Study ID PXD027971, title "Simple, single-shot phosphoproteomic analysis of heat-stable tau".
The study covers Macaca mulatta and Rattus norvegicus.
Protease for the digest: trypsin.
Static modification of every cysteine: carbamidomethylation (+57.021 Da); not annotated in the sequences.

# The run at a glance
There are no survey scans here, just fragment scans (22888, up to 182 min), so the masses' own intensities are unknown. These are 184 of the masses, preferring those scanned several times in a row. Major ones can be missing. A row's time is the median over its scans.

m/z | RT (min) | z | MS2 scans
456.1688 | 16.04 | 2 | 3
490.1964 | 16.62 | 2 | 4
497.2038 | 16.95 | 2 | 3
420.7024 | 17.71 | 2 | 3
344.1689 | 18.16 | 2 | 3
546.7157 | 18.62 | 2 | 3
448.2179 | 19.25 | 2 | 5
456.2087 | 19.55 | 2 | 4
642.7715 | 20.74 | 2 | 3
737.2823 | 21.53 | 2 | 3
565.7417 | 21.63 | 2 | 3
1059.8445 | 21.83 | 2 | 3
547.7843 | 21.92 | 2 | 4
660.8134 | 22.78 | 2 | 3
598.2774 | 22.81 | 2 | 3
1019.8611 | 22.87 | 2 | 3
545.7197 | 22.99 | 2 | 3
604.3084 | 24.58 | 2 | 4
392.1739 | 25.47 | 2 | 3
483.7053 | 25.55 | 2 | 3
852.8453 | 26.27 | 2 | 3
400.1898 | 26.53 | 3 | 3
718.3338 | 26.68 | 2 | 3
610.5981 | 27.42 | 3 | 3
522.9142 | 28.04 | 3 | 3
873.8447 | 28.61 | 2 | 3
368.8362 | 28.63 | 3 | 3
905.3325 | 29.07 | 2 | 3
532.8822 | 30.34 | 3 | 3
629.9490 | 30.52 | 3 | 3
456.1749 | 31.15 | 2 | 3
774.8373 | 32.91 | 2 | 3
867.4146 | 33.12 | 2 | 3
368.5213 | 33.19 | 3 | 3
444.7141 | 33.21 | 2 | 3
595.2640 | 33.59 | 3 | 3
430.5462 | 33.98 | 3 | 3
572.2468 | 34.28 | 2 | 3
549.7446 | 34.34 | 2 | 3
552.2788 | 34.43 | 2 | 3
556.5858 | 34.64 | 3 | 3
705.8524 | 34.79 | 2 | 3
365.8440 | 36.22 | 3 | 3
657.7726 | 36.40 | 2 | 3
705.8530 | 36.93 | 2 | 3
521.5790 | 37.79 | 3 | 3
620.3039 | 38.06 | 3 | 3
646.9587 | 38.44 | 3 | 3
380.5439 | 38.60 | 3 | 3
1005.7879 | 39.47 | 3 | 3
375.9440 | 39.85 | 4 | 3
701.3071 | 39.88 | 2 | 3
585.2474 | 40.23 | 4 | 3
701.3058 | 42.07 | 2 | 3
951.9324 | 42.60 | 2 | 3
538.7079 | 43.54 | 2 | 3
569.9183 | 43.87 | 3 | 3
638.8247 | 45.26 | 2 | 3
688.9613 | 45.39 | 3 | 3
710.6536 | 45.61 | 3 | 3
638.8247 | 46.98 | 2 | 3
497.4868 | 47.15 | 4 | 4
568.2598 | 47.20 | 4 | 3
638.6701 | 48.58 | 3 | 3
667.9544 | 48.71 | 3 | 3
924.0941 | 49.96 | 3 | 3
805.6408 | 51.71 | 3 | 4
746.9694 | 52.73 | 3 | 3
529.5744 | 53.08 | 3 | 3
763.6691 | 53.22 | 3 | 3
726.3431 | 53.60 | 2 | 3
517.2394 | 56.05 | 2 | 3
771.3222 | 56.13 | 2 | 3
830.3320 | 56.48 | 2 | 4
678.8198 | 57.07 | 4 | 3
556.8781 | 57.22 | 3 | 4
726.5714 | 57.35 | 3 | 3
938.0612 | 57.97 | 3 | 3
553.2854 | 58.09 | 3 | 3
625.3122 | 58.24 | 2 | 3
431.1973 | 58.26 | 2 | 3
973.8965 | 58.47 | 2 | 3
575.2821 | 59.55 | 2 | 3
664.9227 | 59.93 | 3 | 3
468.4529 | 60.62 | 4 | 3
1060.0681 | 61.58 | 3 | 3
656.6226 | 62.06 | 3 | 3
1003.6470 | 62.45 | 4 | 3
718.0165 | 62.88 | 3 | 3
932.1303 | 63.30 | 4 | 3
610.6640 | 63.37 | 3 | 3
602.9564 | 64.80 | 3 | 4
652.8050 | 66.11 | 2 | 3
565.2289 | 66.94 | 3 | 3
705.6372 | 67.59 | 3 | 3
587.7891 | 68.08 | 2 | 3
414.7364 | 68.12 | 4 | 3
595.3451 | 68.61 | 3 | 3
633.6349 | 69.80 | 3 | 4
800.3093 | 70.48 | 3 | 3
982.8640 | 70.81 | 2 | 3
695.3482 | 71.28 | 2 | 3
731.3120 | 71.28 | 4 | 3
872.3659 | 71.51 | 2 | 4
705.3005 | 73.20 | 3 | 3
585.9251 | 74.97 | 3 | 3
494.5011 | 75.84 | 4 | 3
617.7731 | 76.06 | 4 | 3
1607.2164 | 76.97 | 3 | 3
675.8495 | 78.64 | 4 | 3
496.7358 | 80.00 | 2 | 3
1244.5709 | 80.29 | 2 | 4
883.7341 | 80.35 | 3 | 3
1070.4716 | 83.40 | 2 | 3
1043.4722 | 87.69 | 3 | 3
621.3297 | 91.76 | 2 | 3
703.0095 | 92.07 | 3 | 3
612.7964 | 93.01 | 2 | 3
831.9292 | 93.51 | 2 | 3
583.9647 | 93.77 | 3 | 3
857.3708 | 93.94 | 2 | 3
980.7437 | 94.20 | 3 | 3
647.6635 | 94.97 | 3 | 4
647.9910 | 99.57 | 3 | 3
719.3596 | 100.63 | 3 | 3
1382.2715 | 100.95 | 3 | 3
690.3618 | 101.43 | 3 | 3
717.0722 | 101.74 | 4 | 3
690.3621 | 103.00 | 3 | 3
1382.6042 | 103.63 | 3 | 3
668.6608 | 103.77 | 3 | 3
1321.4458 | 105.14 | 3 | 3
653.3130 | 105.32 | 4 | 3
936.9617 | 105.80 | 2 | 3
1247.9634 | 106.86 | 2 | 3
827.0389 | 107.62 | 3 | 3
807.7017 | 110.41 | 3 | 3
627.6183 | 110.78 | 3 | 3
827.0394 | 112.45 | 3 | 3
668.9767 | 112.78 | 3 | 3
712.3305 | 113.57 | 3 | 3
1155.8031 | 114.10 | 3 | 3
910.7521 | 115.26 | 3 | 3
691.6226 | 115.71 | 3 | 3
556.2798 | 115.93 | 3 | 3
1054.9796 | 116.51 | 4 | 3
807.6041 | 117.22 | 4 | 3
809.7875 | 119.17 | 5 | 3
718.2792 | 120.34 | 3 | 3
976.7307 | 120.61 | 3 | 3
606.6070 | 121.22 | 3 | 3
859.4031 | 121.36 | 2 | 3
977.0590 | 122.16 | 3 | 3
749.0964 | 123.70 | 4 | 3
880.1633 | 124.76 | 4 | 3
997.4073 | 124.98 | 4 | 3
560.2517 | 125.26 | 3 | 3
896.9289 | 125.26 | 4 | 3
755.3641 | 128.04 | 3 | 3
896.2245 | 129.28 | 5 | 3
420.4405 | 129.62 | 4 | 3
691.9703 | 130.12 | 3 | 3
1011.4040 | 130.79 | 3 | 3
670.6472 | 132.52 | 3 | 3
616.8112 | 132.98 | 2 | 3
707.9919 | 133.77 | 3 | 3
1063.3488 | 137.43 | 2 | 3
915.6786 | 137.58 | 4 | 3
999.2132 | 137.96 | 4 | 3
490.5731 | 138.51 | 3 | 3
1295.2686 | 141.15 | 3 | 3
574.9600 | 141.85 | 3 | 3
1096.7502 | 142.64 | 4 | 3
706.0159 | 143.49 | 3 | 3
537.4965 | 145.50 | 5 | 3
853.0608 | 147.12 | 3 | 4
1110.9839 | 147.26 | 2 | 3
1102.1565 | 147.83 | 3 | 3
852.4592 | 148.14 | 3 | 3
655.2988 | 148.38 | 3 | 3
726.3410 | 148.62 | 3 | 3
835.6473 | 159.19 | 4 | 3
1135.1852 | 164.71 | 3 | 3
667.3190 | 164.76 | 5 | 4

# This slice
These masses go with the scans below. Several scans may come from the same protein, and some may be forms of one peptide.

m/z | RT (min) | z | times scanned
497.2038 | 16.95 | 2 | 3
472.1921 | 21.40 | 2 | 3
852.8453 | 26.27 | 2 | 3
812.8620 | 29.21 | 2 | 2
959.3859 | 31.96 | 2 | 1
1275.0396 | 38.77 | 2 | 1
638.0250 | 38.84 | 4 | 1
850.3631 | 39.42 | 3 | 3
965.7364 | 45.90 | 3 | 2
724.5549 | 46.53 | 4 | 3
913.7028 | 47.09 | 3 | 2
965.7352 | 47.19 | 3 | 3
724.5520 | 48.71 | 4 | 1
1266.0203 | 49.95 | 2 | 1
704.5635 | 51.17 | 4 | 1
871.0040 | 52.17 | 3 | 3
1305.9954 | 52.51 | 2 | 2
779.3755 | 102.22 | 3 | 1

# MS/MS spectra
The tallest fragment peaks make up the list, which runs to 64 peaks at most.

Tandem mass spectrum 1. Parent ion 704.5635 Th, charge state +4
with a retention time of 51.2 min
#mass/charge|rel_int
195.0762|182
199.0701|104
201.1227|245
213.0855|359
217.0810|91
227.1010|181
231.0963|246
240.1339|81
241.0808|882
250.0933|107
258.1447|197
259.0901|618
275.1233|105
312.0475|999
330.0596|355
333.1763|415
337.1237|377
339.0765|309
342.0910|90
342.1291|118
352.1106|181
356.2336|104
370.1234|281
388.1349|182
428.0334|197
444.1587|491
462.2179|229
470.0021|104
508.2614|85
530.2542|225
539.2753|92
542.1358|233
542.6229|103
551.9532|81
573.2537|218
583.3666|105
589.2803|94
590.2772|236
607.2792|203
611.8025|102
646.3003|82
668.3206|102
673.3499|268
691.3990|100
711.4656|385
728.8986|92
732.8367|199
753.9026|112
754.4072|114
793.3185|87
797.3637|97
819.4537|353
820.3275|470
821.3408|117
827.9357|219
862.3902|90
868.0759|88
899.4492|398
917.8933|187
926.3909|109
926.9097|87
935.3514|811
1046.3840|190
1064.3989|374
Annotation: 258.1447 is y2-H2O | 333.1763 is y3 | 356.2336 is b6++ | 462.2179 is y4 | 573.2537 is y5-NH3 | 583.3666 is b5 | 590.2772 is y5 | 711.4656 is b6 | 820.3275 is y7 | 935.3514 is y8 | 1046.3840 is y9-H2O | 1064.3989 is y9
Best hit: RKNLAKPGVTS[Phospho]TSDSEEDDDQEGEK
Match confidence: doubtful
Other possibilities: RKNLAKPGVTSTS[Phospho]DSEEDDDQEGEK [doubtful]; RKNLAKPGVT[Phospho]STSDSEEDDDQEGEK [doubtful]; RKNLAKPGVTSTSDS[Phospho]EEDDDQEGEK [doubtful]
From: PC4 and SFRS1-interacting protein (Psip1, Q812D1, Rattus norvegicus), if the peptide is right

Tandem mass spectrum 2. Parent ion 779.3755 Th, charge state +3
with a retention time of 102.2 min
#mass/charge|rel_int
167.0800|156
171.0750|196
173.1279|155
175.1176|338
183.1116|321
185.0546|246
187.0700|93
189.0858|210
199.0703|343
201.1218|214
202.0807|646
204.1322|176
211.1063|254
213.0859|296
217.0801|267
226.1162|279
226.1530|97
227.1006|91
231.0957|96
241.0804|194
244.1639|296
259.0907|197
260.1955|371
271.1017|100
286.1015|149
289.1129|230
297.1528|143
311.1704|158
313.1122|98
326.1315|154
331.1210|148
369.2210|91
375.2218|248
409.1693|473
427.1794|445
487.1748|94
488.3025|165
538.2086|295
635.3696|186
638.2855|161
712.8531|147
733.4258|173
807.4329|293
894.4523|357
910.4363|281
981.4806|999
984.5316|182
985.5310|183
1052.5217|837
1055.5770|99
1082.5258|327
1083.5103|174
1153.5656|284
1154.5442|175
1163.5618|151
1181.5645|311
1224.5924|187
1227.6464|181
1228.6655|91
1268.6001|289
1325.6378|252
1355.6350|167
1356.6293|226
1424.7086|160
Annotation: 183.1116 is a2 | 211.1063 is b2 | 226.1530 is y2-H2O | 244.1639 is y2 | 326.1315 is b3 | 409.1693 is b4-H2O | 427.1794 is b4 | 538.2086 is b5-H2O | 712.8531 is y14++ | 910.4363 is y8 | 981.4806 is y9 | 984.5316 is y10-H3PO4 | 985.5310 is y10-H3PO4 13C | 1055.5770 is y11-H3PO4 | 1082.5258 is y10 | 1153.5656 is y11 | 1224.5924 is y12 | 1227.6464 is y13-H3PO4 | 1325.6378 is y13 | 1355.6350 is b14 | 1356.6293 is b14 13C | 1424.7086 is y14
Best hit: [Gln->pyro-Glu]-QVDTEEAGVVTAATASNVKAS[Phospho]PK
Match confidence: fairly confident
Other possibilities: [Gln->pyro-Glu]-QVDTEEAGVVTAATAS[Phospho]NVKASPK [doubtful]
From: PC4 and SFRS1-interacting protein (Psip1, Q812D1, Rattus norvegicus)

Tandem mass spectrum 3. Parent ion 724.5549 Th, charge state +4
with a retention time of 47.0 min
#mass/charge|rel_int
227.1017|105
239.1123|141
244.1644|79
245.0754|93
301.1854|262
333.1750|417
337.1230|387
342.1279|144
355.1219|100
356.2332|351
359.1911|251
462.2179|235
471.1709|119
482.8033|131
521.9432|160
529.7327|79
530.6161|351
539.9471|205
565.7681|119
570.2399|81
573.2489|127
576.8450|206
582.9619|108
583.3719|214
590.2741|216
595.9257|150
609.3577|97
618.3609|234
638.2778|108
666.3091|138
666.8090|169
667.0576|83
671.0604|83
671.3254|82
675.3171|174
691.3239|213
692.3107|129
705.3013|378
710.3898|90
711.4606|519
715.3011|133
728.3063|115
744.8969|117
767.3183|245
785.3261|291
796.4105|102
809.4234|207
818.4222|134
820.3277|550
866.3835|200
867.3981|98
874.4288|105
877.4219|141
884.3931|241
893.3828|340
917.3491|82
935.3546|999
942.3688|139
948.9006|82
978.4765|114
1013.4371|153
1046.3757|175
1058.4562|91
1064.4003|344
Annotation: 245.0754 is internal-ED | 333.1750 is y3 | 356.2332 is b6++ | 462.2179 is y4 | 482.8033 is b9++ | 573.2489 is y5-NH3 | 576.8450 is b11++ | 590.2741 is y5 | 618.3609 is b12-H3PO4++ | 705.3013 is y6 | 711.4606 is b6 | 820.3277 is y7 | 917.3491 is y8-H2O | 935.3546 is y8 | 1064.4003 is y9
Best hit: RKNLAKPGVTST[Phospho]S[Phospho]DSEEDDDQEGEK
Match confidence: doubtful
Other possibilities: RKNLAKPGVTST[Phospho]SDS[Phospho]EEDDDQEGEK [doubtful]; RKNLAKPGVTS[Phospho]TS[Phospho]DSEEDDDQEGEK [doubtful]; RKNLAKPGVTSTS[Phospho]DS[Phospho]EEDDDQEGEK [doubtful]
From: PC4 and SFRS1-interacting protein (Psip1, Q812D1, Rattus norvegicus), if the peptide is right

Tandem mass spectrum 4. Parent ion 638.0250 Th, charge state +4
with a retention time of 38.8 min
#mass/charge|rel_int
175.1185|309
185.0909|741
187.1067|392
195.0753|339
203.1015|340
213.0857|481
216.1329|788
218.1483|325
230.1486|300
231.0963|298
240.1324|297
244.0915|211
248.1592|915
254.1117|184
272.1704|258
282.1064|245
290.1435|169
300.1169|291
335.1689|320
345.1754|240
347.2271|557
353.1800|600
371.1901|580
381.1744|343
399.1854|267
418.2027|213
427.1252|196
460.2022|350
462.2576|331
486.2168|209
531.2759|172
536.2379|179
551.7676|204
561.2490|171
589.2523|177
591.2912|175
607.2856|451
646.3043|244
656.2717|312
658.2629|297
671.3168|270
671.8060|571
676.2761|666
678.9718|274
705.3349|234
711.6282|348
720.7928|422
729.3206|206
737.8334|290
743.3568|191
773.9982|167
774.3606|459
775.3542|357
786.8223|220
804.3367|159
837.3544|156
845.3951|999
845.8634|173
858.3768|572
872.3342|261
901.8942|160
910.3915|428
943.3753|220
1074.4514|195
Annotation: 187.1067 is internal-SV | 203.1015 is a2 | 213.0857 is b2-H2O | 216.1329 is internal-SK | 230.1486 is y2-H2O | 231.0963 is b2 | 244.0915 is internal-DQ | 248.1592 is y2 | 300.1169 is b3-H2O | 345.1754 is internal-SKE | 347.2271 is y3 | 353.1800 is y6++ | 399.1854 is b4-H2O | 460.2022 is internal-SKED | 462.2576 is y4 | 486.2168 is b5-H2O | 536.2379 is y9++ | 551.7676 is y10-H3PO4++ | 591.2912 is y5 | 656.2717 is y11-H2O++ | 705.3349 is y6 | 711.6282 is y18+++ | 720.7928 is y12-NH3++ | 729.3206 is y12++ | 737.8334 is y13-H3PO4++ | 743.3568 is b7-H2O | 774.3606 is y7-H3PO4 | 786.8223 is y13++ | 837.3544 is y14++ | 845.3951 is y8-H3PO4 | 845.8634 is y15-H3PO4++ | 858.3768 is b8-H2O | 872.3342 is y7 | 910.3915 is y16-H3PO4++ | 943.3753 is y8 | 1074.4514 is b10-H2O
Best hit: ETSVSKEDTDQEEKAS[Phospho]NEDVTK
Match confidence: confident
From: PC4 and SFRS1-interacting protein (Psip1, Q812D1, Rattus norvegicus)

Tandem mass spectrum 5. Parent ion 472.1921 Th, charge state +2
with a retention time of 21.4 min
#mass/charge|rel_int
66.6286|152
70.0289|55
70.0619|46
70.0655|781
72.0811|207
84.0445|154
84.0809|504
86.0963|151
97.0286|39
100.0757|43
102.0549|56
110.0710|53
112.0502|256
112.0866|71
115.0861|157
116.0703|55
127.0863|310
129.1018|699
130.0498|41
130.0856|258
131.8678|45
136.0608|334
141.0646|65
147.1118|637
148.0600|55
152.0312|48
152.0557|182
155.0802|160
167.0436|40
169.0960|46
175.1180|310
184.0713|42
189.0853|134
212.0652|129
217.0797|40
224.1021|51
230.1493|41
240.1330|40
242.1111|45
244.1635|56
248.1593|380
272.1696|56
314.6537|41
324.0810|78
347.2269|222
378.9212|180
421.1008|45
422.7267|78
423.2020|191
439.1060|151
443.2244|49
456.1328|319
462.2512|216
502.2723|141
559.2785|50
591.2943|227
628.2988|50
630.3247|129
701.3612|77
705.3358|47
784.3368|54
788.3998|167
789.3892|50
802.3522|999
Relative to scan 4, this peptide measures about 1605.70 Da lighter. Shared peaks include that scan's y2, y3, y4, y5 and y6.
Annotation: 72.0811 is immonium V | 84.0445 is immonium E-H2O | 84.0809 is immonium K-NH3 | 102.0549 is immonium E | 129.1018 is y1-H2O | 130.0856 is y1-NH3 | 141.0646 is b2-H3PO4 | 147.1118 is y1 | 230.1493 is y2-H2O | 248.1593 is y2 | 347.2269 is y3 | 423.2020 is precursor-H3PO4++ | 462.2512 is y4 | 591.2943 is y5 | 705.3358 is y6
Best hit: AS[Phospho]NEDVTK
Match confidence: confident
From: PC4 and SFRS1-interacting protein (Psip1, Q812D1, Rattus norvegicus)

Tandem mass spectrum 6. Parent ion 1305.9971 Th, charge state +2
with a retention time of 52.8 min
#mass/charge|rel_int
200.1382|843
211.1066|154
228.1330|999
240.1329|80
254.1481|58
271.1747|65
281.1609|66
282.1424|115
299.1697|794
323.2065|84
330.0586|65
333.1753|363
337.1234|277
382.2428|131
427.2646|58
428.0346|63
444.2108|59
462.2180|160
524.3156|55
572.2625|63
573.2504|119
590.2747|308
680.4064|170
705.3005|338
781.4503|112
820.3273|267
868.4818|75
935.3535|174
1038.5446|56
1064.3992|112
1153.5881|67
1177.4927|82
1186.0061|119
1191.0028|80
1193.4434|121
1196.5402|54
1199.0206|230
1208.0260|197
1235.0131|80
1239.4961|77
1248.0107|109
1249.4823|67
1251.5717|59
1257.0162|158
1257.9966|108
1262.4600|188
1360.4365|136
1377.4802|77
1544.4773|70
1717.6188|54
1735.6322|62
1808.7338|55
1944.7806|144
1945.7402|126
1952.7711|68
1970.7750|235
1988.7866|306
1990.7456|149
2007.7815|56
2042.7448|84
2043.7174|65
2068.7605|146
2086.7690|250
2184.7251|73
Annotation: 200.1382 is a2 | 211.1066 is b2-NH3 | 228.1330 is b2 | 254.1481 is internal-PGV | 271.1747 is a3 | 281.1609 is b3-H2O | 282.1424 is b3-NH3 | 299.1697 is b3 | 333.1753 is y3 | 382.2428 is internal-KPGV | 427.2646 is b4 | 444.2108 is y4-H2O | 462.2180 is y4 | 524.3156 is b5 | 572.2625 is y5-H2O | 573.2504 is y5-NH3 | 590.2747 is y5 | 680.4064 is b7 | 705.3005 is y6 | 781.4503 is b8 | 820.3273 is y7 | 868.4818 is b9 | 935.3535 is y8 | 1038.5446 is b11-H3PO4 | 1064.3992 is y9 | 1153.5881 is b12-H3PO4 | 1193.4434 is y10 | 1257.0162 is precursor-H3PO4++ | 1262.4600 is y11-H3PO4 | 1360.4365 is y11 | 1377.4802 is y12-H3PO4 | 1544.4773 is y13-H3PO4 | 2184.7251 is y19
Best hit: NLAKPGVTSTS[Phospho]DS[Phospho]EEDDDQEGEK
Match confidence: leaning
Other possibilities: NLAKPGVTST[Phospho]SDS[Phospho]EEDDDQEGEK [doubtful]
From: PC4 and SFRS1-interacting protein (Psip1, Q812D1, Rattus norvegicus)

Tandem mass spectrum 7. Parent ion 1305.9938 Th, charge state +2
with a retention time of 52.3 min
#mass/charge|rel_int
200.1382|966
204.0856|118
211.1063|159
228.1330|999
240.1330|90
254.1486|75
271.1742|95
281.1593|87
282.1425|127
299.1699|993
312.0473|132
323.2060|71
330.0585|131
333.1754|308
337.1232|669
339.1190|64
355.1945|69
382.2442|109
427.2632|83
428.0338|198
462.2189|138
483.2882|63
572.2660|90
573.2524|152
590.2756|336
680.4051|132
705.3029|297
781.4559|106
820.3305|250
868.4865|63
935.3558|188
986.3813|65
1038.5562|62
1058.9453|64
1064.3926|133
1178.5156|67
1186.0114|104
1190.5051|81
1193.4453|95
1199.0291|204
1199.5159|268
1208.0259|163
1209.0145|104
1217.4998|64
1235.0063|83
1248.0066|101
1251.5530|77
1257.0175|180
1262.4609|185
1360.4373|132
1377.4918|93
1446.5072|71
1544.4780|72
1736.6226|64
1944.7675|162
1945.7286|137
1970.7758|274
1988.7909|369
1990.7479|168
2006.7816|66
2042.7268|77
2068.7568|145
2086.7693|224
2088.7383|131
Annotation: 200.1382 is a2 | 211.1063 is b2-NH3 | 228.1330 is b2 | 254.1486 is internal-PGV | 271.1742 is a3 | 281.1593 is b3-H2O | 282.1425 is b3-NH3 | 299.1699 is b3 | 333.1754 is y3 | 355.1945 is internal-PGVT | 382.2442 is internal-KPGV | 427.2632 is b4 | 462.2189 is y4 | 572.2660 is y5-H2O | 573.2524 is y5-NH3 | 590.2756 is y5 | 680.4051 is b7 | 705.3029 is y6 | 781.4559 is b8 | 820.3305 is y7 | 868.4865 is b9 | 935.3558 is y8 | 1038.5562 is b11-H3PO4 | 1064.3926 is y9 | 1193.4453 is y10 | 1251.5530 is b12 | 1257.0175 is precursor-H3PO4++ | 1262.4609 is y11-H3PO4 | 1360.4373 is y11 | 1377.4918 is y12-H3PO4 | 1544.4780 is y13-H3PO4 | 2086.7693 is y19-H3PO4
Best hit: NLAKPGVTSTS[Phospho]DS[Phospho]EEDDDQEGEK
Match confidence: leaning
Other possibilities: NLAKPGVTST[Phospho]SDS[Phospho]EEDDDQEGEK [doubtful]
From: PC4 and SFRS1-interacting protein (Psip1, Q812D1, Rattus norvegicus)

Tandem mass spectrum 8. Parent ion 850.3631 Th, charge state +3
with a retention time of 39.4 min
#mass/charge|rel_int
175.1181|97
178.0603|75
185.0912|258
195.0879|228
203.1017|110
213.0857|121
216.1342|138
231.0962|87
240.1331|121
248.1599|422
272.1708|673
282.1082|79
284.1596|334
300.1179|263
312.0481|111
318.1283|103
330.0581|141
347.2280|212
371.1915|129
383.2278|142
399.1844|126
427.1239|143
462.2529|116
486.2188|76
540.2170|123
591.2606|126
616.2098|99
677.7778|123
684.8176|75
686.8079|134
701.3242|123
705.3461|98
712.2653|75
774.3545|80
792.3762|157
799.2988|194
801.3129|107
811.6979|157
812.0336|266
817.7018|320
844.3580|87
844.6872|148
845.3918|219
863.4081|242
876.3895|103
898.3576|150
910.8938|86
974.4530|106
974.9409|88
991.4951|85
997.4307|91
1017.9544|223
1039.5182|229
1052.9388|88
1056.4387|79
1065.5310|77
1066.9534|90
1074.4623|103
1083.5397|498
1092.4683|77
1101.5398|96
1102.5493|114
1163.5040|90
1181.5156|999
The same neutral mass as scan 4, at another charge. A modification may sit on another residue here, which would move the fragments between the two sites. Recurring here: that scan's b2, y2, y3, y4 and y6.
Annotation: 203.1017 is a2 | 213.0857 is b2-H2O | 231.0962 is b2 | 248.1599 is y2 | 300.1179 is b3-H2O | 318.1283 is b3 | 347.2280 is y3 | 399.1844 is b4-H2O | 462.2529 is y4 | 486.2188 is b5-H2O | 705.3461 is y6 | 774.3545 is y7-H2O | 792.3762 is y7 | 817.7018 is precursor-H3PO4+++ | 844.3580 is precursor-H2O+++ | 844.6872 is precursor-NH3+++ | 845.3918 is y8-H2O | 863.4081 is y8 | 876.3895 is b8 | 974.4530 is y17-H3PO4++ | 991.4951 is y9 | 1017.9544 is y18-H3PO4++ | 1052.9388 is b19-H3PO4++ | 1066.9534 is y18++ | 1074.4623 is b10-H3PO4 | 1102.5493 is y10-H2O
Best hit: ETSVSKEDT[Phospho]DQEEKASNEDVTK
Match confidence: leaning
Other possibilities: ETSVSKEDTDQEEKAS[Phospho]NEDVTK [doubtful]
From: PC4 and SFRS1-interacting protein (Psip1, Q812D1, Rattus norvegicus)

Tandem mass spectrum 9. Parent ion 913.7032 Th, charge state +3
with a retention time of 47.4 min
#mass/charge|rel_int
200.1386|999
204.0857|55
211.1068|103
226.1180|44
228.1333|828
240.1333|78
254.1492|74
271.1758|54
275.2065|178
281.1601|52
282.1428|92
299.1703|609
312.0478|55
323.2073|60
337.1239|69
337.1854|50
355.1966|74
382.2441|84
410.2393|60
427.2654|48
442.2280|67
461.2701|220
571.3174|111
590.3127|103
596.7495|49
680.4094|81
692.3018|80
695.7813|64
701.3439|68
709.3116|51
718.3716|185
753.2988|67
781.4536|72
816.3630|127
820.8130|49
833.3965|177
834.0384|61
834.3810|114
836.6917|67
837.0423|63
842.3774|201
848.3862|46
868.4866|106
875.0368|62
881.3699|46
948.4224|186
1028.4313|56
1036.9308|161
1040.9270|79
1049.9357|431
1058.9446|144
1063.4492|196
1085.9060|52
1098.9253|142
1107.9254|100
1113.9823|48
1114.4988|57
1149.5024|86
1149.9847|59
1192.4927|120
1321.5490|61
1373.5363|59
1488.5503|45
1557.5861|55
Annotation: 200.1386 is a2 | 211.1068 is b2-NH3 | 228.1333 is b2 | 254.1492 is b5-NH3++ | 271.1758 is a3 | 275.2065 is y2 | 281.1601 is b3-H2O | 282.1428 is b3-NH3 | 299.1703 is b3 | 355.1966 is internal-PGVT | 382.2441 is internal-KPGV | 410.2393 is b4-NH3 | 427.2654 is b4 | 442.2280 is internal-PGVTS | 461.2701 is y4 | 590.3127 is y5 | 596.7495 is y10++ | 680.4094 is b7 | 695.7813 is y12-H3PO4++ | 701.3439 is y6-NH3 | 718.3716 is y6 | 753.2988 is y13-H3PO4++ | 781.4536 is b8 | 816.3630 is y7-NH3 | 833.3965 is y7 | 868.4866 is b9 | 948.4224 is y8 | 1063.4492 is y9 | 1107.9254 is y20-H3PO4++ | 1192.4927 is y10
Best hit: NLAKPGVTSTS[Phospho]DS[Phospho]EEDDDQEGEKK
Match confidence: tentative
Other possibilities: NLAKPGVTST[Phospho]SDS[Phospho]EEDDDQEGEKK [doubtful]; NLAKPGVTS[Phospho]TSDS[Phospho]EEDDDQEGEKK [doubtful]
From: PC4 and SFRS1-interacting protein (Psip1, Q812D1, Rattus norvegicus)

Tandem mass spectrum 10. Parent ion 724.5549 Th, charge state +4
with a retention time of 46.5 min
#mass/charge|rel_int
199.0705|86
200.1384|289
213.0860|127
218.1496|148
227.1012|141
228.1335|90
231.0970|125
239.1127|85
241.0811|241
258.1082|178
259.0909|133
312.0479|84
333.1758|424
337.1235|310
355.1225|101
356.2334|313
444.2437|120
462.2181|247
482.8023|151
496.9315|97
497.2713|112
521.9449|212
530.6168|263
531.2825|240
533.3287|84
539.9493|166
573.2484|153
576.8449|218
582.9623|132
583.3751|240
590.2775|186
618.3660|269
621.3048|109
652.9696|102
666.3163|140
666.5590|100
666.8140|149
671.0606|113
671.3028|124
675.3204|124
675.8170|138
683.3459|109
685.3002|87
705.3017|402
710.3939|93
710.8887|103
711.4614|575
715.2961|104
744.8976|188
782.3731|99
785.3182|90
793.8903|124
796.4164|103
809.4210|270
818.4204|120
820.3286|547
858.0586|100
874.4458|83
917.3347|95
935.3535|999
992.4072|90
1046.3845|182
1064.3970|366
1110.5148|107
Annotation: 200.1384 is internal-AK | 228.1335 is internal-NL | 231.0970 is internal-EE-CO | 241.0811 is internal-EE-H2O | 258.1082 is internal-QE | 259.0909 is internal-EE | 333.1758 is y3 | 356.2334 is b6++ | 462.2181 is y4 | 482.8023 is b9++ | 533.3287 is b10++ | 573.2484 is y5-NH3 | 576.8449 is b11++ | 590.2775 is y5 | 618.3660 is b12-H3PO4++ | 705.3017 is y6 | 711.4614 is b6 | 820.3286 is y7 | 935.3535 is y8 | 1046.3845 is y9-H2O | 1064.3970 is y9
Best hit: RKNLAKPGVTST[Phospho]S[Phospho]DSEEDDDQEGEK
Match confidence: doubtful
Other possibilities: RKNLAKPGVTST[Phospho]SDS[Phospho]EEDDDQEGEK [doubtful]; RKNLAKPGVTSTS[Phospho]DS[Phospho]EEDDDQEGEK [doubtful]; RKNLAKPGVTS[Phospho]TS[Phospho]DSEEDDDQEGEK [doubtful]
From: PC4 and SFRS1-interacting protein (Psip1, Q812D1, Rattus norvegicus)

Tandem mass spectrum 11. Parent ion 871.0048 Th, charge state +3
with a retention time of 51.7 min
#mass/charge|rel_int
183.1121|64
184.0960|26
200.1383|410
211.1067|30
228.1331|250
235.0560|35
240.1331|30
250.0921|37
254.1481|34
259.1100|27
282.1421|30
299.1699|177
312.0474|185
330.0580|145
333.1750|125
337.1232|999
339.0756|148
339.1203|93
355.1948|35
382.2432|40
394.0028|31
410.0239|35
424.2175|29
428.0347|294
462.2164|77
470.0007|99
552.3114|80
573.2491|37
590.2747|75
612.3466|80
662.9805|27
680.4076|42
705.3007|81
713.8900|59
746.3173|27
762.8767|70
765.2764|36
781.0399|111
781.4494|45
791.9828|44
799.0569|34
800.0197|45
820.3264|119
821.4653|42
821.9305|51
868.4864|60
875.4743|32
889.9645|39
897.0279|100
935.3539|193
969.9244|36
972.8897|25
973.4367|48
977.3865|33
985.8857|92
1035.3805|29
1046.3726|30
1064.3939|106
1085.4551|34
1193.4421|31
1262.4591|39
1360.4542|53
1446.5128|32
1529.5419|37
Annotation: 200.1383 is a2 | 211.1067 is b2-NH3 | 228.1331 is b2 | 254.1481 is b5-NH3++ | 282.1421 is b3-NH3 | 299.1699 is b3 | 333.1750 is y3 | 355.1948 is internal-PGVT | 382.2432 is internal-KPGV | 462.2164 is y4 | 573.2491 is y5-NH3 | 590.2747 is y5 | 680.4076 is b7 | 705.3007 is y6 | 781.4494 is b8 | 820.3264 is y7 | 868.4864 is b9 | 935.3539 is y8 | 1064.3939 is y9 | 1193.4421 is y10 | 1262.4591 is y11-H3PO4
Best hit: NLAKPGVTSTS[Phospho]DS[Phospho]EEDDDQEGEK
Match confidence: tentative
Other possibilities: NLAKPGVTST[Phospho]SDS[Phospho]EEDDDQEGEK [doubtful]; NLAKPGVTST[Phospho]S[Phospho]DSEEDDDQEGEK [doubtful]; NLAKPGVTS[Phospho]TSDS[Phospho]EEDDDQEGEK [doubtful]
From: PC4 and SFRS1-interacting protein (Psip1, Q812D1, Rattus norvegicus)

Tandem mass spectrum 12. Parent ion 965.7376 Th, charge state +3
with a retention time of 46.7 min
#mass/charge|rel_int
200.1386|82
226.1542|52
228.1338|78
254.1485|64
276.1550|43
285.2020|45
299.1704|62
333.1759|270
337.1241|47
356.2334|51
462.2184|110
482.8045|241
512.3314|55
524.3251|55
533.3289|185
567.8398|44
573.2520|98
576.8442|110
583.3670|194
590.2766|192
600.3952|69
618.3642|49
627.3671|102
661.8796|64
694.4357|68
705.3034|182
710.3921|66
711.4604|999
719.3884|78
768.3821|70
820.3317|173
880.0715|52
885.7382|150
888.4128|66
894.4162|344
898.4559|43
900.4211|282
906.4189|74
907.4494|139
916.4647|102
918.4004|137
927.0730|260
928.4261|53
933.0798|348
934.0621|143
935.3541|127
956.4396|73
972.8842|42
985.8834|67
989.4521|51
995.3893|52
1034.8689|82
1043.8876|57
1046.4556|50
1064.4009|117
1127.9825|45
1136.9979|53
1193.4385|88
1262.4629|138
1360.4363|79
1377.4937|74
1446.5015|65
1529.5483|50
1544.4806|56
Annotation: 200.1386 is internal-AK | 226.1542 is internal-KP | 228.1338 is internal-NL | 254.1485 is internal-PGV | 276.1550 is y2 | 285.2020 is b2 | 299.1704 is internal-NLA | 333.1759 is y3 | 356.2334 is b6++ | 462.2184 is y4 | 482.8045 is b9++ | 512.3314 is b4 | 524.3251 is b10-H2O++ | 533.3289 is b10++ | 567.8398 is b11-H2O++ | 573.2520 is y5-NH3 | 576.8442 is b11++ | 583.3670 is b5 | 590.2766 is y5 | 618.3642 is b12-H2O++ | 627.3671 is b12++ | 661.8796 is b13-H3PO4++ | 694.4357 is b6-NH3 | 705.3034 is y6 | 711.4604 is b6 | 719.3884 is b14-H3PO4++ | 768.3821 is b14++ | 820.3317 is y7 | 933.0798 is precursor-H3PO4+++ | 935.3541 is y8 | 989.4521 is b18-H3PO4++ | 1043.8876 is y19-H3PO4++ | 1064.4009 is y9 | 1193.4385 is y10 | 1262.4629 is y11-H3PO4 | 1360.4363 is y11 | 1377.4937 is y12-H3PO4 | 1544.4806 is y13-H3PO4
Best hit: RKNLAKPGVTSTS[Phospho]DS[Phospho]EEDDDQEGEK
Match confidence: tentative
Other possibilities: RKNLAKPGVTS[Phospho]TSDS[Phospho]EEDDDQEGEK [doubtful]; RKNLAKPGVT[Phospho]STSDS[Phospho]EEDDDQEGEK [doubtful]; RKNLAKPGVTST[Phospho]SDS[Phospho]EEDDDQEGEK [doubtful]
From: PC4 and SFRS1-interacting protein (Psip1, Q812D1, Rattus norvegicus)

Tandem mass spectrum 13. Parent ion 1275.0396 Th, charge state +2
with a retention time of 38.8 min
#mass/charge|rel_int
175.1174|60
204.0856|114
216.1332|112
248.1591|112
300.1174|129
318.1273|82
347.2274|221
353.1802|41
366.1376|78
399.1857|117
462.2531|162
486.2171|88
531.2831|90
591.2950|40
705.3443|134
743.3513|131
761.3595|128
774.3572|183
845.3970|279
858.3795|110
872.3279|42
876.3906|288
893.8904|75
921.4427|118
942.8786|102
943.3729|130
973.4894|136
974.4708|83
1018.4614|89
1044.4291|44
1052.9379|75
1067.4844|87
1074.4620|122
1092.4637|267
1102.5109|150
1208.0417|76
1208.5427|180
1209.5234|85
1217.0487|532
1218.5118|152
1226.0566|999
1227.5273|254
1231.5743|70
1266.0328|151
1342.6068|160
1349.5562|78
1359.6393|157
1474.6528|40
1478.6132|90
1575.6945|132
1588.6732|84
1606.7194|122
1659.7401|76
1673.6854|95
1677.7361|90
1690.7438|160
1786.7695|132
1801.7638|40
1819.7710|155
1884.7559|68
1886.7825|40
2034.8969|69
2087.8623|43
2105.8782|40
Same neutral mass as scan 4, in a different charge state and at about the same time. The peaks in common include scan 4's y2, y3, y4, y5, y6, y7 and y8.
Annotation: 216.1332 is internal-SK | 248.1591 is y2 | 300.1174 is b3-H2O | 318.1273 is b3 | 347.2274 is y3 | 399.1857 is b4-H2O | 462.2531 is y4 | 486.2171 is b5-H2O | 591.2950 is y5 | 705.3443 is y6 | 743.3513 is b7-H2O | 761.3595 is b7 | 774.3572 is y7-H3PO4 | 845.3970 is y8-H3PO4 | 858.3795 is b8-H2O | 872.3279 is y7 | 876.3906 is b8 | 943.3729 is y8 | 973.4894 is y9-H3PO4 | 1052.9379 is b19-H3PO4++ | 1067.4844 is y19-H3PO4++ | 1074.4620 is b10-H2O | 1092.4637 is b10 | 1226.0566 is precursor-H3PO4++ | 1231.5743 is y11-H3PO4 | 1266.0328 is precursor-H2O++ | 1349.5562 is b12 | 1359.6393 is y12-H3PO4 | 1474.6528 is y13-H3PO4 | 1478.6132 is b13 | 1575.6945 is y14-H3PO4 | 1588.6732 is b14-H2O | 1606.7194 is b14 | 1659.7401 is b15-H2O | 1673.6854 is y14 | 1677.7361 is b15 | 1690.7438 is y15-H3PO4 | 1819.7710 is y16-H3PO4 | 2034.8969 is y18-H3PO4
Best hit: ETSVSKEDTDQEEKAS[Phospho]NEDVTK
Match confidence: confident
From: PC4 and SFRS1-interacting protein (Psip1, Q812D1, Rattus norvegicus)

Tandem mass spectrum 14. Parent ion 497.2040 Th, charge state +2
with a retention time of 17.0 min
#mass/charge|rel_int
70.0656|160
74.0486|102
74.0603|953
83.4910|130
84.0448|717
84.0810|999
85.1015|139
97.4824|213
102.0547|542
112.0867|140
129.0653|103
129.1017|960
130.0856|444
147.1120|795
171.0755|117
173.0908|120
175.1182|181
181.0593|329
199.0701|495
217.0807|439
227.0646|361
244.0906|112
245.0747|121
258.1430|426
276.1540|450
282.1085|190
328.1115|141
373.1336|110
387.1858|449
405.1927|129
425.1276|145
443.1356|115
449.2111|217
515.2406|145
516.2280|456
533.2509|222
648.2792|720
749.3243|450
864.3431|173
Annotation: 74.0603 is immonium T | 84.0448 is immonium E-H2O | 84.0810 is immonium K-NH3 | 102.0547 is a1 | 129.1017 is y1-H2O | 130.0856 is y1-NH3 | 147.1120 is y1 | 217.0807 is a2 | 227.0646 is b2-H2O | 244.0906 is internal-DQ | 245.0747 is b2 | 258.1430 is y2-H2O | 276.1540 is y2 | 328.1115 is b3-H2O | 373.1336 is internal-DQE | 387.1858 is y3-H2O | 405.1927 is y3 | 443.1356 is b4-H2O | 515.2406 is y4-H2O | 516.2280 is y4-NH3 | 533.2509 is y4 | 648.2792 is y5 | 749.3243 is y6 | 864.3431 is y7
Best hit: EDTDQEEK
Match confidence: confident
From: PC4 and SFRS1-interacting protein (Psip1, Q812D1, Rattus norvegicus)

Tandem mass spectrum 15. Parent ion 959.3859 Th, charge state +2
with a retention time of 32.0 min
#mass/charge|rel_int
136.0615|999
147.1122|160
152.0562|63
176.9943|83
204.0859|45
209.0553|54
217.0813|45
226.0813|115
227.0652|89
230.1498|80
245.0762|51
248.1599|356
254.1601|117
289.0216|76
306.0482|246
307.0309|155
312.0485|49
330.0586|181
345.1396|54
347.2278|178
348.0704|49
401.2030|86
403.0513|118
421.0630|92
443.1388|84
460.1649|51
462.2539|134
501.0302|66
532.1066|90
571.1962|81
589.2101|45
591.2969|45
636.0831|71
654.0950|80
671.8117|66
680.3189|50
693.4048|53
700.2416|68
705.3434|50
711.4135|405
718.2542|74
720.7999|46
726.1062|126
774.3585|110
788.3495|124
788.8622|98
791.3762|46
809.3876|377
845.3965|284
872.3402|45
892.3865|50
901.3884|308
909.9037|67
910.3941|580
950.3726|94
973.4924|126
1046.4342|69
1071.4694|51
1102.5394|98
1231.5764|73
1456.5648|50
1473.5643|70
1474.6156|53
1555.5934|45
Against scan 13, the neutral mass is about 631.31 Da lighter. The peaks in common include that scan's y2, y3, y4, y5, y6 and y7. Shifted by that mass: that scan's b8 to 245.0762 (b2 here), b12 to 718.2542 (b6 here), b15 to 1046.4342 (b9 here).
Annotation: 147.1122 is y1 | 217.0813 is a2 | 227.0652 is b2-H2O | 230.1498 is y2-H2O | 245.0762 is b2 | 248.1599 is y2 | 345.1396 is internal-TDQ | 347.2278 is y3 | 443.1388 is b4-H2O | 460.1649 is internal-DTDQ | 462.2539 is y4 | 571.1962 is b5-H2O | 589.2101 is b5 | 591.2969 is y5 | 680.3189 is y12-H3PO4++ | 700.2416 is b6-H2O | 705.3434 is y6 | 718.2542 is b6 | 720.7999 is y12-NH3++ | 774.3585 is y7-H3PO4 | 788.3495 is y14-H3PO4++ | 845.3965 is y8-H3PO4 | 872.3402 is y7 | 910.3941 is precursor-H3PO4++ | 950.3726 is precursor-H2O++ | 973.4924 is y9-H3PO4 | 1046.4342 is b9 | 1071.4694 is y9 | 1102.5394 is y10-H3PO4 | 1231.5764 is y11-H3PO4 | 1473.5643 is b13-H3PO4
Best hit: EDTDQEEKAS[Phospho]NEDVTK
Match confidence: confident
From: PC4 and SFRS1-interacting protein (Psip1, Q812D1, Rattus norvegicus)

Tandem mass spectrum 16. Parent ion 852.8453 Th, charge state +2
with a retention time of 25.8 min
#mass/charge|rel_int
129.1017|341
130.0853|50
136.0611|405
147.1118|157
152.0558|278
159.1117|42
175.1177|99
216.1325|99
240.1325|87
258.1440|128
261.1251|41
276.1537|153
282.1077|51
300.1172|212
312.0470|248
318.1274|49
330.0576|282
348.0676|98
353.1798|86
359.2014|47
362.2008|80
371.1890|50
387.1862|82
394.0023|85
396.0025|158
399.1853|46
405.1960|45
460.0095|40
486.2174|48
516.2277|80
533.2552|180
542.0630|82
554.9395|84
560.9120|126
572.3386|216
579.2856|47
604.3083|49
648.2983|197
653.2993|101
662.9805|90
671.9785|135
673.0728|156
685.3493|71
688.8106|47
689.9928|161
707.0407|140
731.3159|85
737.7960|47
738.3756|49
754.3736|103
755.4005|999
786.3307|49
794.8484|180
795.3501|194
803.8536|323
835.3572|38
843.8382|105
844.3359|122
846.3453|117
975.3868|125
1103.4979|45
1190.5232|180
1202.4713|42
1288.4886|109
Against scan 14, the neutral mass is about 711.28 Da heavier. The peaks in common include scan 14's y1, y2, y3 and y4.
Annotation: 129.1017 is y1-H2O | 130.0853 is y1-NH3 | 147.1118 is y1 | 258.1440 is y2-H2O | 276.1537 is y2 | 300.1172 is b3-H2O | 318.1274 is b3 | 387.1862 is y3-H2O | 399.1853 is b4-H2O | 405.1960 is y3 | 486.2174 is b5-H2O | 516.2277 is y4-NH3 | 533.2552 is y4 | 688.8106 is y12-H3PO4++ | 731.3159 is y6-H3PO4 | 737.7960 is y12++ | 803.8536 is precursor-H3PO4++ | 843.8382 is precursor-H2O++ | 844.3359 is precursor-NH3++ | 846.3453 is y7-H3PO4 | 975.3868 is y8-H3PO4 | 1288.4886 is y10
Best hit: ETSVSKEDT[Phospho]DQEEK
Match confidence: fairly confident
From: PC4 and SFRS1-interacting protein (Psip1, Q812D1, Rattus norvegicus)

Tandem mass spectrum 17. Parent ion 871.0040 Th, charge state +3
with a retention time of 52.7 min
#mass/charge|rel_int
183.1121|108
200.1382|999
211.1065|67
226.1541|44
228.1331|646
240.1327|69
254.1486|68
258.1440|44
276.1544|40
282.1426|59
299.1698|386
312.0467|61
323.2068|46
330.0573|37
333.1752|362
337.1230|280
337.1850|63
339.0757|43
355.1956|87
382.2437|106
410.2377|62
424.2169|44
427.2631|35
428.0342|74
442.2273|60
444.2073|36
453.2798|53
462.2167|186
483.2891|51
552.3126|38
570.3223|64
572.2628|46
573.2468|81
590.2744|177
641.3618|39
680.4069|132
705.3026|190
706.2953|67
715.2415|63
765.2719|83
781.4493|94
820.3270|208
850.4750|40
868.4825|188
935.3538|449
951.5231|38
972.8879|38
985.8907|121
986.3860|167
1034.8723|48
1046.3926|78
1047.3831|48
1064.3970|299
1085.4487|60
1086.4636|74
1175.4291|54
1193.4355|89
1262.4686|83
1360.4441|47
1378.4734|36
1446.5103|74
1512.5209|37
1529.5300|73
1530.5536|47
Annotation: 200.1382 is a2 | 211.1065 is b2-NH3 | 226.1541 is internal-KP | 228.1331 is b2 | 254.1486 is b5-NH3++ | 258.1440 is y2-H2O | 276.1544 is y2 | 282.1426 is b3-NH3 | 299.1698 is b3 | 333.1752 is y3 | 355.1956 is internal-PGVT | 382.2437 is internal-KPGV | 410.2377 is b4-NH3 | 427.2631 is b4 | 442.2273 is internal-PGVTS | 444.2073 is y4-H2O | 462.2167 is y4 | 572.2628 is y5-H2O | 573.2468 is y5-NH3 | 590.2744 is y5 | 680.4069 is b7 | 705.3026 is y6 | 781.4493 is b8 | 820.3270 is y7 | 850.4750 is b9-H2O | 868.4825 is b9 | 935.3538 is y8 | 951.5231 is b10-H2O | 1046.3926 is y9-H2O | 1064.3970 is y9 | 1175.4291 is y10-H2O | 1193.4355 is y10 | 1262.4686 is y11-H3PO4 | 1360.4441 is y11 | 1530.5536 is b14-NH3
Best hit: NLAKPGVTSTS[Phospho]DS[Phospho]EEDDDQEGEK
Match confidence: tentative
Other possibilities: NLAKPGVTST[Phospho]SDS[Phospho]EEDDDQEGEK [doubtful]; NLAKPGVTST[Phospho]S[Phospho]DSEEDDDQEGEK [doubtful]; NLAKPGVTS[Phospho]TSDS[Phospho]EEDDDQEGEK [doubtful]
From: PC4 and SFRS1-interacting protein (Psip1, Q812D1, Rattus norvegicus)

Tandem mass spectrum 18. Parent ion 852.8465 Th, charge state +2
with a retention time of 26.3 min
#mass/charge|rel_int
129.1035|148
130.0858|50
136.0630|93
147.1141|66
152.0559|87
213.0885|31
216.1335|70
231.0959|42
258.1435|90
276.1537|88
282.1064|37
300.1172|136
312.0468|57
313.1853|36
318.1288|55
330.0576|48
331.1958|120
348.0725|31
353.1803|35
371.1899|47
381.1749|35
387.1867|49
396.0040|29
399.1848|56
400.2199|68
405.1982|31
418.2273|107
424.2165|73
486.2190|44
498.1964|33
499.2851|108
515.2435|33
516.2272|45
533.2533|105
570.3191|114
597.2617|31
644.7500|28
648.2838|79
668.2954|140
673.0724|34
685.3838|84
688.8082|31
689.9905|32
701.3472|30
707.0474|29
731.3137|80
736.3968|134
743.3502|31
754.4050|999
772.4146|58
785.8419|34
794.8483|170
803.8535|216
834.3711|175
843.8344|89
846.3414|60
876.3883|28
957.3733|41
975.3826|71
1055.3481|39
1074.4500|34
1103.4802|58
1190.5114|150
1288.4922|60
The same precursor as scan 16. Recurring here: that scan's b3, y1, y2, y3, y4 and y10.
Annotation: 129.1035 is y1-H2O | 130.0858 is y1-NH3 | 147.1141 is y1 | 213.0885 is b2-H2O | 231.0959 is b2 | 258.1435 is y2-H2O | 276.1537 is y2 | 300.1172 is b3-H2O | 318.1288 is b3 | 387.1867 is y3-H2O | 399.1848 is b4-H2O | 405.1982 is y3 | 486.2190 is b5-H2O | 515.2435 is y4-H2O | 516.2272 is y4-NH3 | 533.2533 is y4 | 644.7500 is y10++ | 648.2838 is y5 | 688.8082 is y12-H3PO4++ | 731.3137 is y6-H3PO4 | 743.3502 is b7-H2O | 803.8535 is precursor-H3PO4++ | 843.8344 is precursor-H2O++ | 846.3414 is y7-H3PO4 | 876.3883 is b8 | 975.3826 is y8-H3PO4 | 1055.3481 is y8-H2O | 1074.4500 is b10-H3PO4 | 1103.4802 is y9-H3PO4 | 1190.5114 is y10-H3PO4 | 1288.4922 is y10
Best hit: ETSVSKEDT[Phospho]DQEEK
Match confidence: confident
From: PC4 and SFRS1-interacting protein (Psip1, Q812D1, Rattus norvegicus)

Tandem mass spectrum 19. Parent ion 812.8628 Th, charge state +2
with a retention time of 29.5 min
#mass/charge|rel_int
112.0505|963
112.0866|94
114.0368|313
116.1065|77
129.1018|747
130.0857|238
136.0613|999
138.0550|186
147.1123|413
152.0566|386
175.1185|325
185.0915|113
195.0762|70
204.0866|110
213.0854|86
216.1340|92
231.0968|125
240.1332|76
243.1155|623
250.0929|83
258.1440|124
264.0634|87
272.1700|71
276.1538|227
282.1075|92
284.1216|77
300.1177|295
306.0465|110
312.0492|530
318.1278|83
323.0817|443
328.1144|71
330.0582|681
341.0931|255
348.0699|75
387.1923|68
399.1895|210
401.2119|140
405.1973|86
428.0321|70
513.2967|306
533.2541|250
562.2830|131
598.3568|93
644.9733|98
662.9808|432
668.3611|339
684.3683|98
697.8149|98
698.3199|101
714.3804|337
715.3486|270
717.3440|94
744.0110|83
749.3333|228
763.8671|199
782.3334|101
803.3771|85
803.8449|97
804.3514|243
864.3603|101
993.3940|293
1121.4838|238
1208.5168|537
Compared with scan 16, the neutral mass is about 79.96 Da lighter. The peaks in common include scan 16's b3, y1, y2, y3 and y4. Moved by the same mass, divided by the ion's charge: scan 16's y10 to 1208.5168, y12++ to 697.8149.
Annotation: 129.1018 is y1-H2O | 130.0857 is y1-NH3 | 147.1123 is y1 | 213.0854 is b2-H2O | 231.0968 is b2 | 258.1440 is y2-H2O | 276.1538 is y2 | 300.1177 is b3-H2O | 318.1278 is b3 | 399.1895 is b4-H2O | 405.1973 is y3 | 533.2541 is y4 | 697.8149 is y12++ | 698.3199 is y12++ 13C | 749.3333 is y6 | 803.8449 is precursor-H2O++ | 804.3514 is precursor-NH3++ | 864.3603 is y7 | 993.3940 is y8 | 1121.4838 is y9 | 1208.5168 is y10
Best hit: ETSVSKEDTDQEEK
Match confidence: confident
From: PC4 and SFRS1-interacting protein (Psip1, Q812D1, Rattus norvegicus)

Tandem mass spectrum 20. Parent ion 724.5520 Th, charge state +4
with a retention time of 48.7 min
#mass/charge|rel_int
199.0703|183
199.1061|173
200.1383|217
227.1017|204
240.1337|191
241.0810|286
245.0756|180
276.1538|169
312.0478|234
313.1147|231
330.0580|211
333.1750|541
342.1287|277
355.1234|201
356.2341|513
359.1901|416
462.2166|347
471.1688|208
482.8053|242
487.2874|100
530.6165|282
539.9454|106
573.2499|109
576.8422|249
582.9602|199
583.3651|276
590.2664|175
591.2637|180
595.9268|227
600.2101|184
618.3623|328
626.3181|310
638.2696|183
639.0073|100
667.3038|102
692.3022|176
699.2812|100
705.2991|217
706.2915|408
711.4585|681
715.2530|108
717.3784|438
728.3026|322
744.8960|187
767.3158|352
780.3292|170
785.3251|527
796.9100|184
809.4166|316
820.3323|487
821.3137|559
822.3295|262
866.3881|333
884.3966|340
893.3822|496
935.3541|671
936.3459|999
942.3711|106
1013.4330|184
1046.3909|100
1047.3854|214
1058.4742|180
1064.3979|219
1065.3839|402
Annotation: 276.1538 is y2 | 333.1750 is y3 | 356.2341 is b6++ | 462.2166 is y4 | 482.8053 is b9++ | 573.2499 is y5-NH3 | 576.8422 is b11++ | 583.3651 is b5 | 618.3623 is b12-H3PO4++ | 705.2991 is y6 | 711.4585 is b6 | 820.3323 is y7 | 935.3541 is y8 | 1046.3909 is y9-H2O | 1064.3979 is y9
Best hit: RKNLAKPGVTST[Phospho]SDS[Phospho]EEDDDQEGEK
Match confidence: doubtful
Other possibilities: RKNLAKPGVTST[Phospho]S[Phospho]DSEEDDDQEGEK [doubtful]; RKNLAKPGVTSTS[Phospho]DS[Phospho]EEDDDQEGEK [doubtful]; RKNLAKPGVTS[Phospho]TS[Phospho]DSEEDDDQEGEK [doubtful]
From: PC4 and SFRS1-interacting protein (Psip1, Q812D1, Rattus norvegicus), if the peptide is right

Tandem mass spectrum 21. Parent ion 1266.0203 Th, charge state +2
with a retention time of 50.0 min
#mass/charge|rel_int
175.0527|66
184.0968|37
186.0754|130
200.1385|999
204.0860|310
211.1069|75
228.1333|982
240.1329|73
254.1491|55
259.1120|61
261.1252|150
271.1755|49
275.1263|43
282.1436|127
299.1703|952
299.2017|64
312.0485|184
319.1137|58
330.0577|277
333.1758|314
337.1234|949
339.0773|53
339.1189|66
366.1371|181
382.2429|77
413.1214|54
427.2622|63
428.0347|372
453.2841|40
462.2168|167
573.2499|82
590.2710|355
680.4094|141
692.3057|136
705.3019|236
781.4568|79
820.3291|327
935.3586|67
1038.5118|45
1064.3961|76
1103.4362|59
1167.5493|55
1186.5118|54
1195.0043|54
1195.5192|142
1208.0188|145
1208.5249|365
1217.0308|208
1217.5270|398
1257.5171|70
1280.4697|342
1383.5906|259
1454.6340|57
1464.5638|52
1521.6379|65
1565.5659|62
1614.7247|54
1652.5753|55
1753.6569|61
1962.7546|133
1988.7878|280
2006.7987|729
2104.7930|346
Annotation: 200.1385 is a2 | 211.1069 is b2-NH3 | 228.1333 is b2 | 254.1491 is internal-PGV | 271.1755 is a3 | 282.1436 is b3-NH3 | 299.1703 is b3 | 333.1758 is y3 | 382.2429 is internal-KPGV | 427.2622 is b4 | 462.2168 is y4 | 573.2499 is y5-NH3 | 590.2710 is y5 | 680.4094 is b7 | 705.3019 is y6 | 781.4568 is b8 | 820.3291 is y7 | 935.3586 is y8 | 1064.3961 is y9 | 1217.0308 is precursor-H3PO4++ | 1217.5270 is precursor-H3PO4++ 13C | 1280.4697 is y11 | 1565.5659 is y14-H3PO4 | 1753.6569 is y16-H3PO4 | 2006.7987 is y19-H3PO4
Best hit: NLAKPGVTSTS[Phospho]DSEEDDDQEGEK
Match confidence: tentative
Other possibilities: NLAKPGVTS[Phospho]TSDSEEDDDQEGEK [doubtful]; NLAKPGVTST[Phospho]SDSEEDDDQEGEK [doubtful]
From: PC4 and SFRS1-interacting protein (Psip1, Q812D1, Rattus norvegicus)

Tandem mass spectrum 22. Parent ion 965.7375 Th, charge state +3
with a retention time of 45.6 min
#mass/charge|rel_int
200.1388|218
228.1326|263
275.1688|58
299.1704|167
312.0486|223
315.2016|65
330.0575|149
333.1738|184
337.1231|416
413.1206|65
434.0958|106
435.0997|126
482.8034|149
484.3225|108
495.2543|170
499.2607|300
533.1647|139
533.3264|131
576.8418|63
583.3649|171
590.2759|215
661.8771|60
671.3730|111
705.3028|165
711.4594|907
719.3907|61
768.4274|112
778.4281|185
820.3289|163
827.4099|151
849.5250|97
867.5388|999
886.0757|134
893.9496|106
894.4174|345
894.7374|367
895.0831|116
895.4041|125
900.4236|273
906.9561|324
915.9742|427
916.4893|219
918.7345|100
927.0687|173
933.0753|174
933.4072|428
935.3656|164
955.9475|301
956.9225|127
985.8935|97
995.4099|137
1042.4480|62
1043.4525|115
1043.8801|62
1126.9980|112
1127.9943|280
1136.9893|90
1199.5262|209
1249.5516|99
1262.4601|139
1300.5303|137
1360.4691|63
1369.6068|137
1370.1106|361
Annotation: 299.1704 is internal-NLA | 333.1738 is y3 | 482.8034 is b9++ | 533.3264 is b10++ | 576.8418 is b11++ | 583.3649 is b5 | 590.2759 is y5 | 661.8771 is b13-H3PO4++ | 705.3028 is y6 | 711.4594 is b6 | 719.3907 is b14-H3PO4++ | 820.3289 is y7 | 933.0753 is precursor-H3PO4+++ | 933.4072 is precursor-H3PO4+++ 13C | 1043.8801 is y19-H3PO4++ | 1262.4601 is y11-H3PO4
Best hit: RKNLAKPGVTSTS[Phospho]DS[Phospho]EEDDDQEGEK
Match confidence: tentative
Other possibilities: RKNLAKPGVTST[Phospho]SDS[Phospho]EEDDDQEGEK [doubtful]; RKNLAKPGVTS[Phospho]TSDS[Phospho]EEDDDQEGEK [doubtful]
From: PC4 and SFRS1-interacting protein (Psip1, Q812D1, Rattus norvegicus)

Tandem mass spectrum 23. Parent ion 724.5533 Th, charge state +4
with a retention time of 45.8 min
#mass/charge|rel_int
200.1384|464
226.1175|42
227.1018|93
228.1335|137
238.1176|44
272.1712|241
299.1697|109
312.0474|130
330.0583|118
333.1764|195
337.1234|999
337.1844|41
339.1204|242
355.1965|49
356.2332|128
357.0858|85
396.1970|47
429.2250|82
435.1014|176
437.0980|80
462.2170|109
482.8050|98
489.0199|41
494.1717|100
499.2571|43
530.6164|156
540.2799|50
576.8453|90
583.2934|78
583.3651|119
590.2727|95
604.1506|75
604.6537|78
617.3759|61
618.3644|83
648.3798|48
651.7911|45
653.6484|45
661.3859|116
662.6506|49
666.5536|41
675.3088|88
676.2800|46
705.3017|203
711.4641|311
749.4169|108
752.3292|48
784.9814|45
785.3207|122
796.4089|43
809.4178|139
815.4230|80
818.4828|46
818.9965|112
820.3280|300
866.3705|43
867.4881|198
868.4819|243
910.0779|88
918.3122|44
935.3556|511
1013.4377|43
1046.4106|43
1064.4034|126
Annotation: 299.1697 is internal-NLA | 333.1764 is y3 | 355.1965 is internal-PGVT | 356.2332 is b6++ | 462.2170 is y4 | 482.8050 is b9++ | 576.8453 is b11++ | 583.3651 is b5 | 590.2727 is y5 | 618.3644 is b12-H3PO4++ | 705.3017 is y6 | 711.4641 is b6 | 820.3280 is y7 | 935.3556 is y8 | 1064.4034 is y9
Best hit: RKNLAKPGVTST[Phospho]S[Phospho]DSEEDDDQEGEK
Match confidence: doubtful
Other possibilities: RKNLAKPGVTST[Phospho]SDS[Phospho]EEDDDQEGEK [doubtful]; RKNLAKPGVTSTS[Phospho]DS[Phospho]EEDDDQEGEK [doubtful]; RKNLAKPGVTS[Phospho]TS[Phospho]DSEEDDDQEGEK [doubtful]
From: PC4 and SFRS1-interacting protein (Psip1, Q812D1, Rattus norvegicus), if the peptide is right

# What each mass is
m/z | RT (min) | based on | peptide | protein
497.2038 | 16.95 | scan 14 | EDTDQEEK | Psip1
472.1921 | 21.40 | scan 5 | AS[Phospho]NEDVTK | Psip1
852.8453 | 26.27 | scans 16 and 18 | ETSVSKEDT[Phospho]DQEEK | Psip1
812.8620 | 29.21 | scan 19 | ETSVSKEDTDQEEK | Psip1
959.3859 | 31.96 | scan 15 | EDTDQEEKAS[Phospho]NEDVTK | Psip1
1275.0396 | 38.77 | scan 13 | ETSVSKEDTDQEEKAS[Phospho]NEDVTK | Psip1
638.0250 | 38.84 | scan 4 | ETSVSKEDTDQEEKAS[Phospho]NEDVTK | Psip1
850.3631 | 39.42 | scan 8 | ETSVSKEDT[Phospho]DQEEKASNEDVTK (site uncertain) | Psip1
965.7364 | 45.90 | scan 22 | RKNLAKPGVTSTS[Phospho]DS[Phospho]EEDDDQEGEK (site uncertain) | Psip1
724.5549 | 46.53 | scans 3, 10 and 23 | RKNLAKPGVTST[Phospho]S[Phospho]DSEEDDDQEGEK (site uncertain) | Psip1
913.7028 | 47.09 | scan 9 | NLAKPGVTSTS[Phospho]DS[Phospho]EEDDDQEGEKK (site uncertain) | Psip1
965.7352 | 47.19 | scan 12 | RKNLAKPGVTSTS[Phospho]DS[Phospho]EEDDDQEGEK (site uncertain) | Psip1
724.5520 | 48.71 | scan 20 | RKNLAKPGVTST[Phospho]SDS[Phospho]EEDDDQEGEK (only a guess) | Psip1, if the peptide is right
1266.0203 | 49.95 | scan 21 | NLAKPGVTSTS[Phospho]DSEEDDDQEGEK (site uncertain) | Psip1
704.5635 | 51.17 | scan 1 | RKNLAKPGVTS[Phospho]TSDSEEDDDQEGEK (only a guess) | Psip1, if the peptide is right
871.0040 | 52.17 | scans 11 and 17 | NLAKPGVTSTS[Phospho]DS[Phospho]EEDDDQEGEK (site uncertain) | Psip1
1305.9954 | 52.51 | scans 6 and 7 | NLAKPGVTSTS[Phospho]DS[Phospho]EEDDDQEGEK (site uncertain) | Psip1
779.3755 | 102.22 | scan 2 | [Gln->pyro-Glu]-QVDTEEAGVVTAATASNVKAS[Phospho]PK (site uncertain) | Psip1

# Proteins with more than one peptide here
- Scans 2, 4, 5, 6, 7, 8, 9, 10, 11, 12, 13, 14, 15, 16, 17, 18, 19, 21 and 22: 9 peptides of PC4 and SFRS1-interacting protein (Psip1, Q812D1, Rattus norvegicus). These scans cover residues 114-135, 156-178 and 260-285 of its 528 residues. Scans 1, 3, 20 and 23 may belong here too.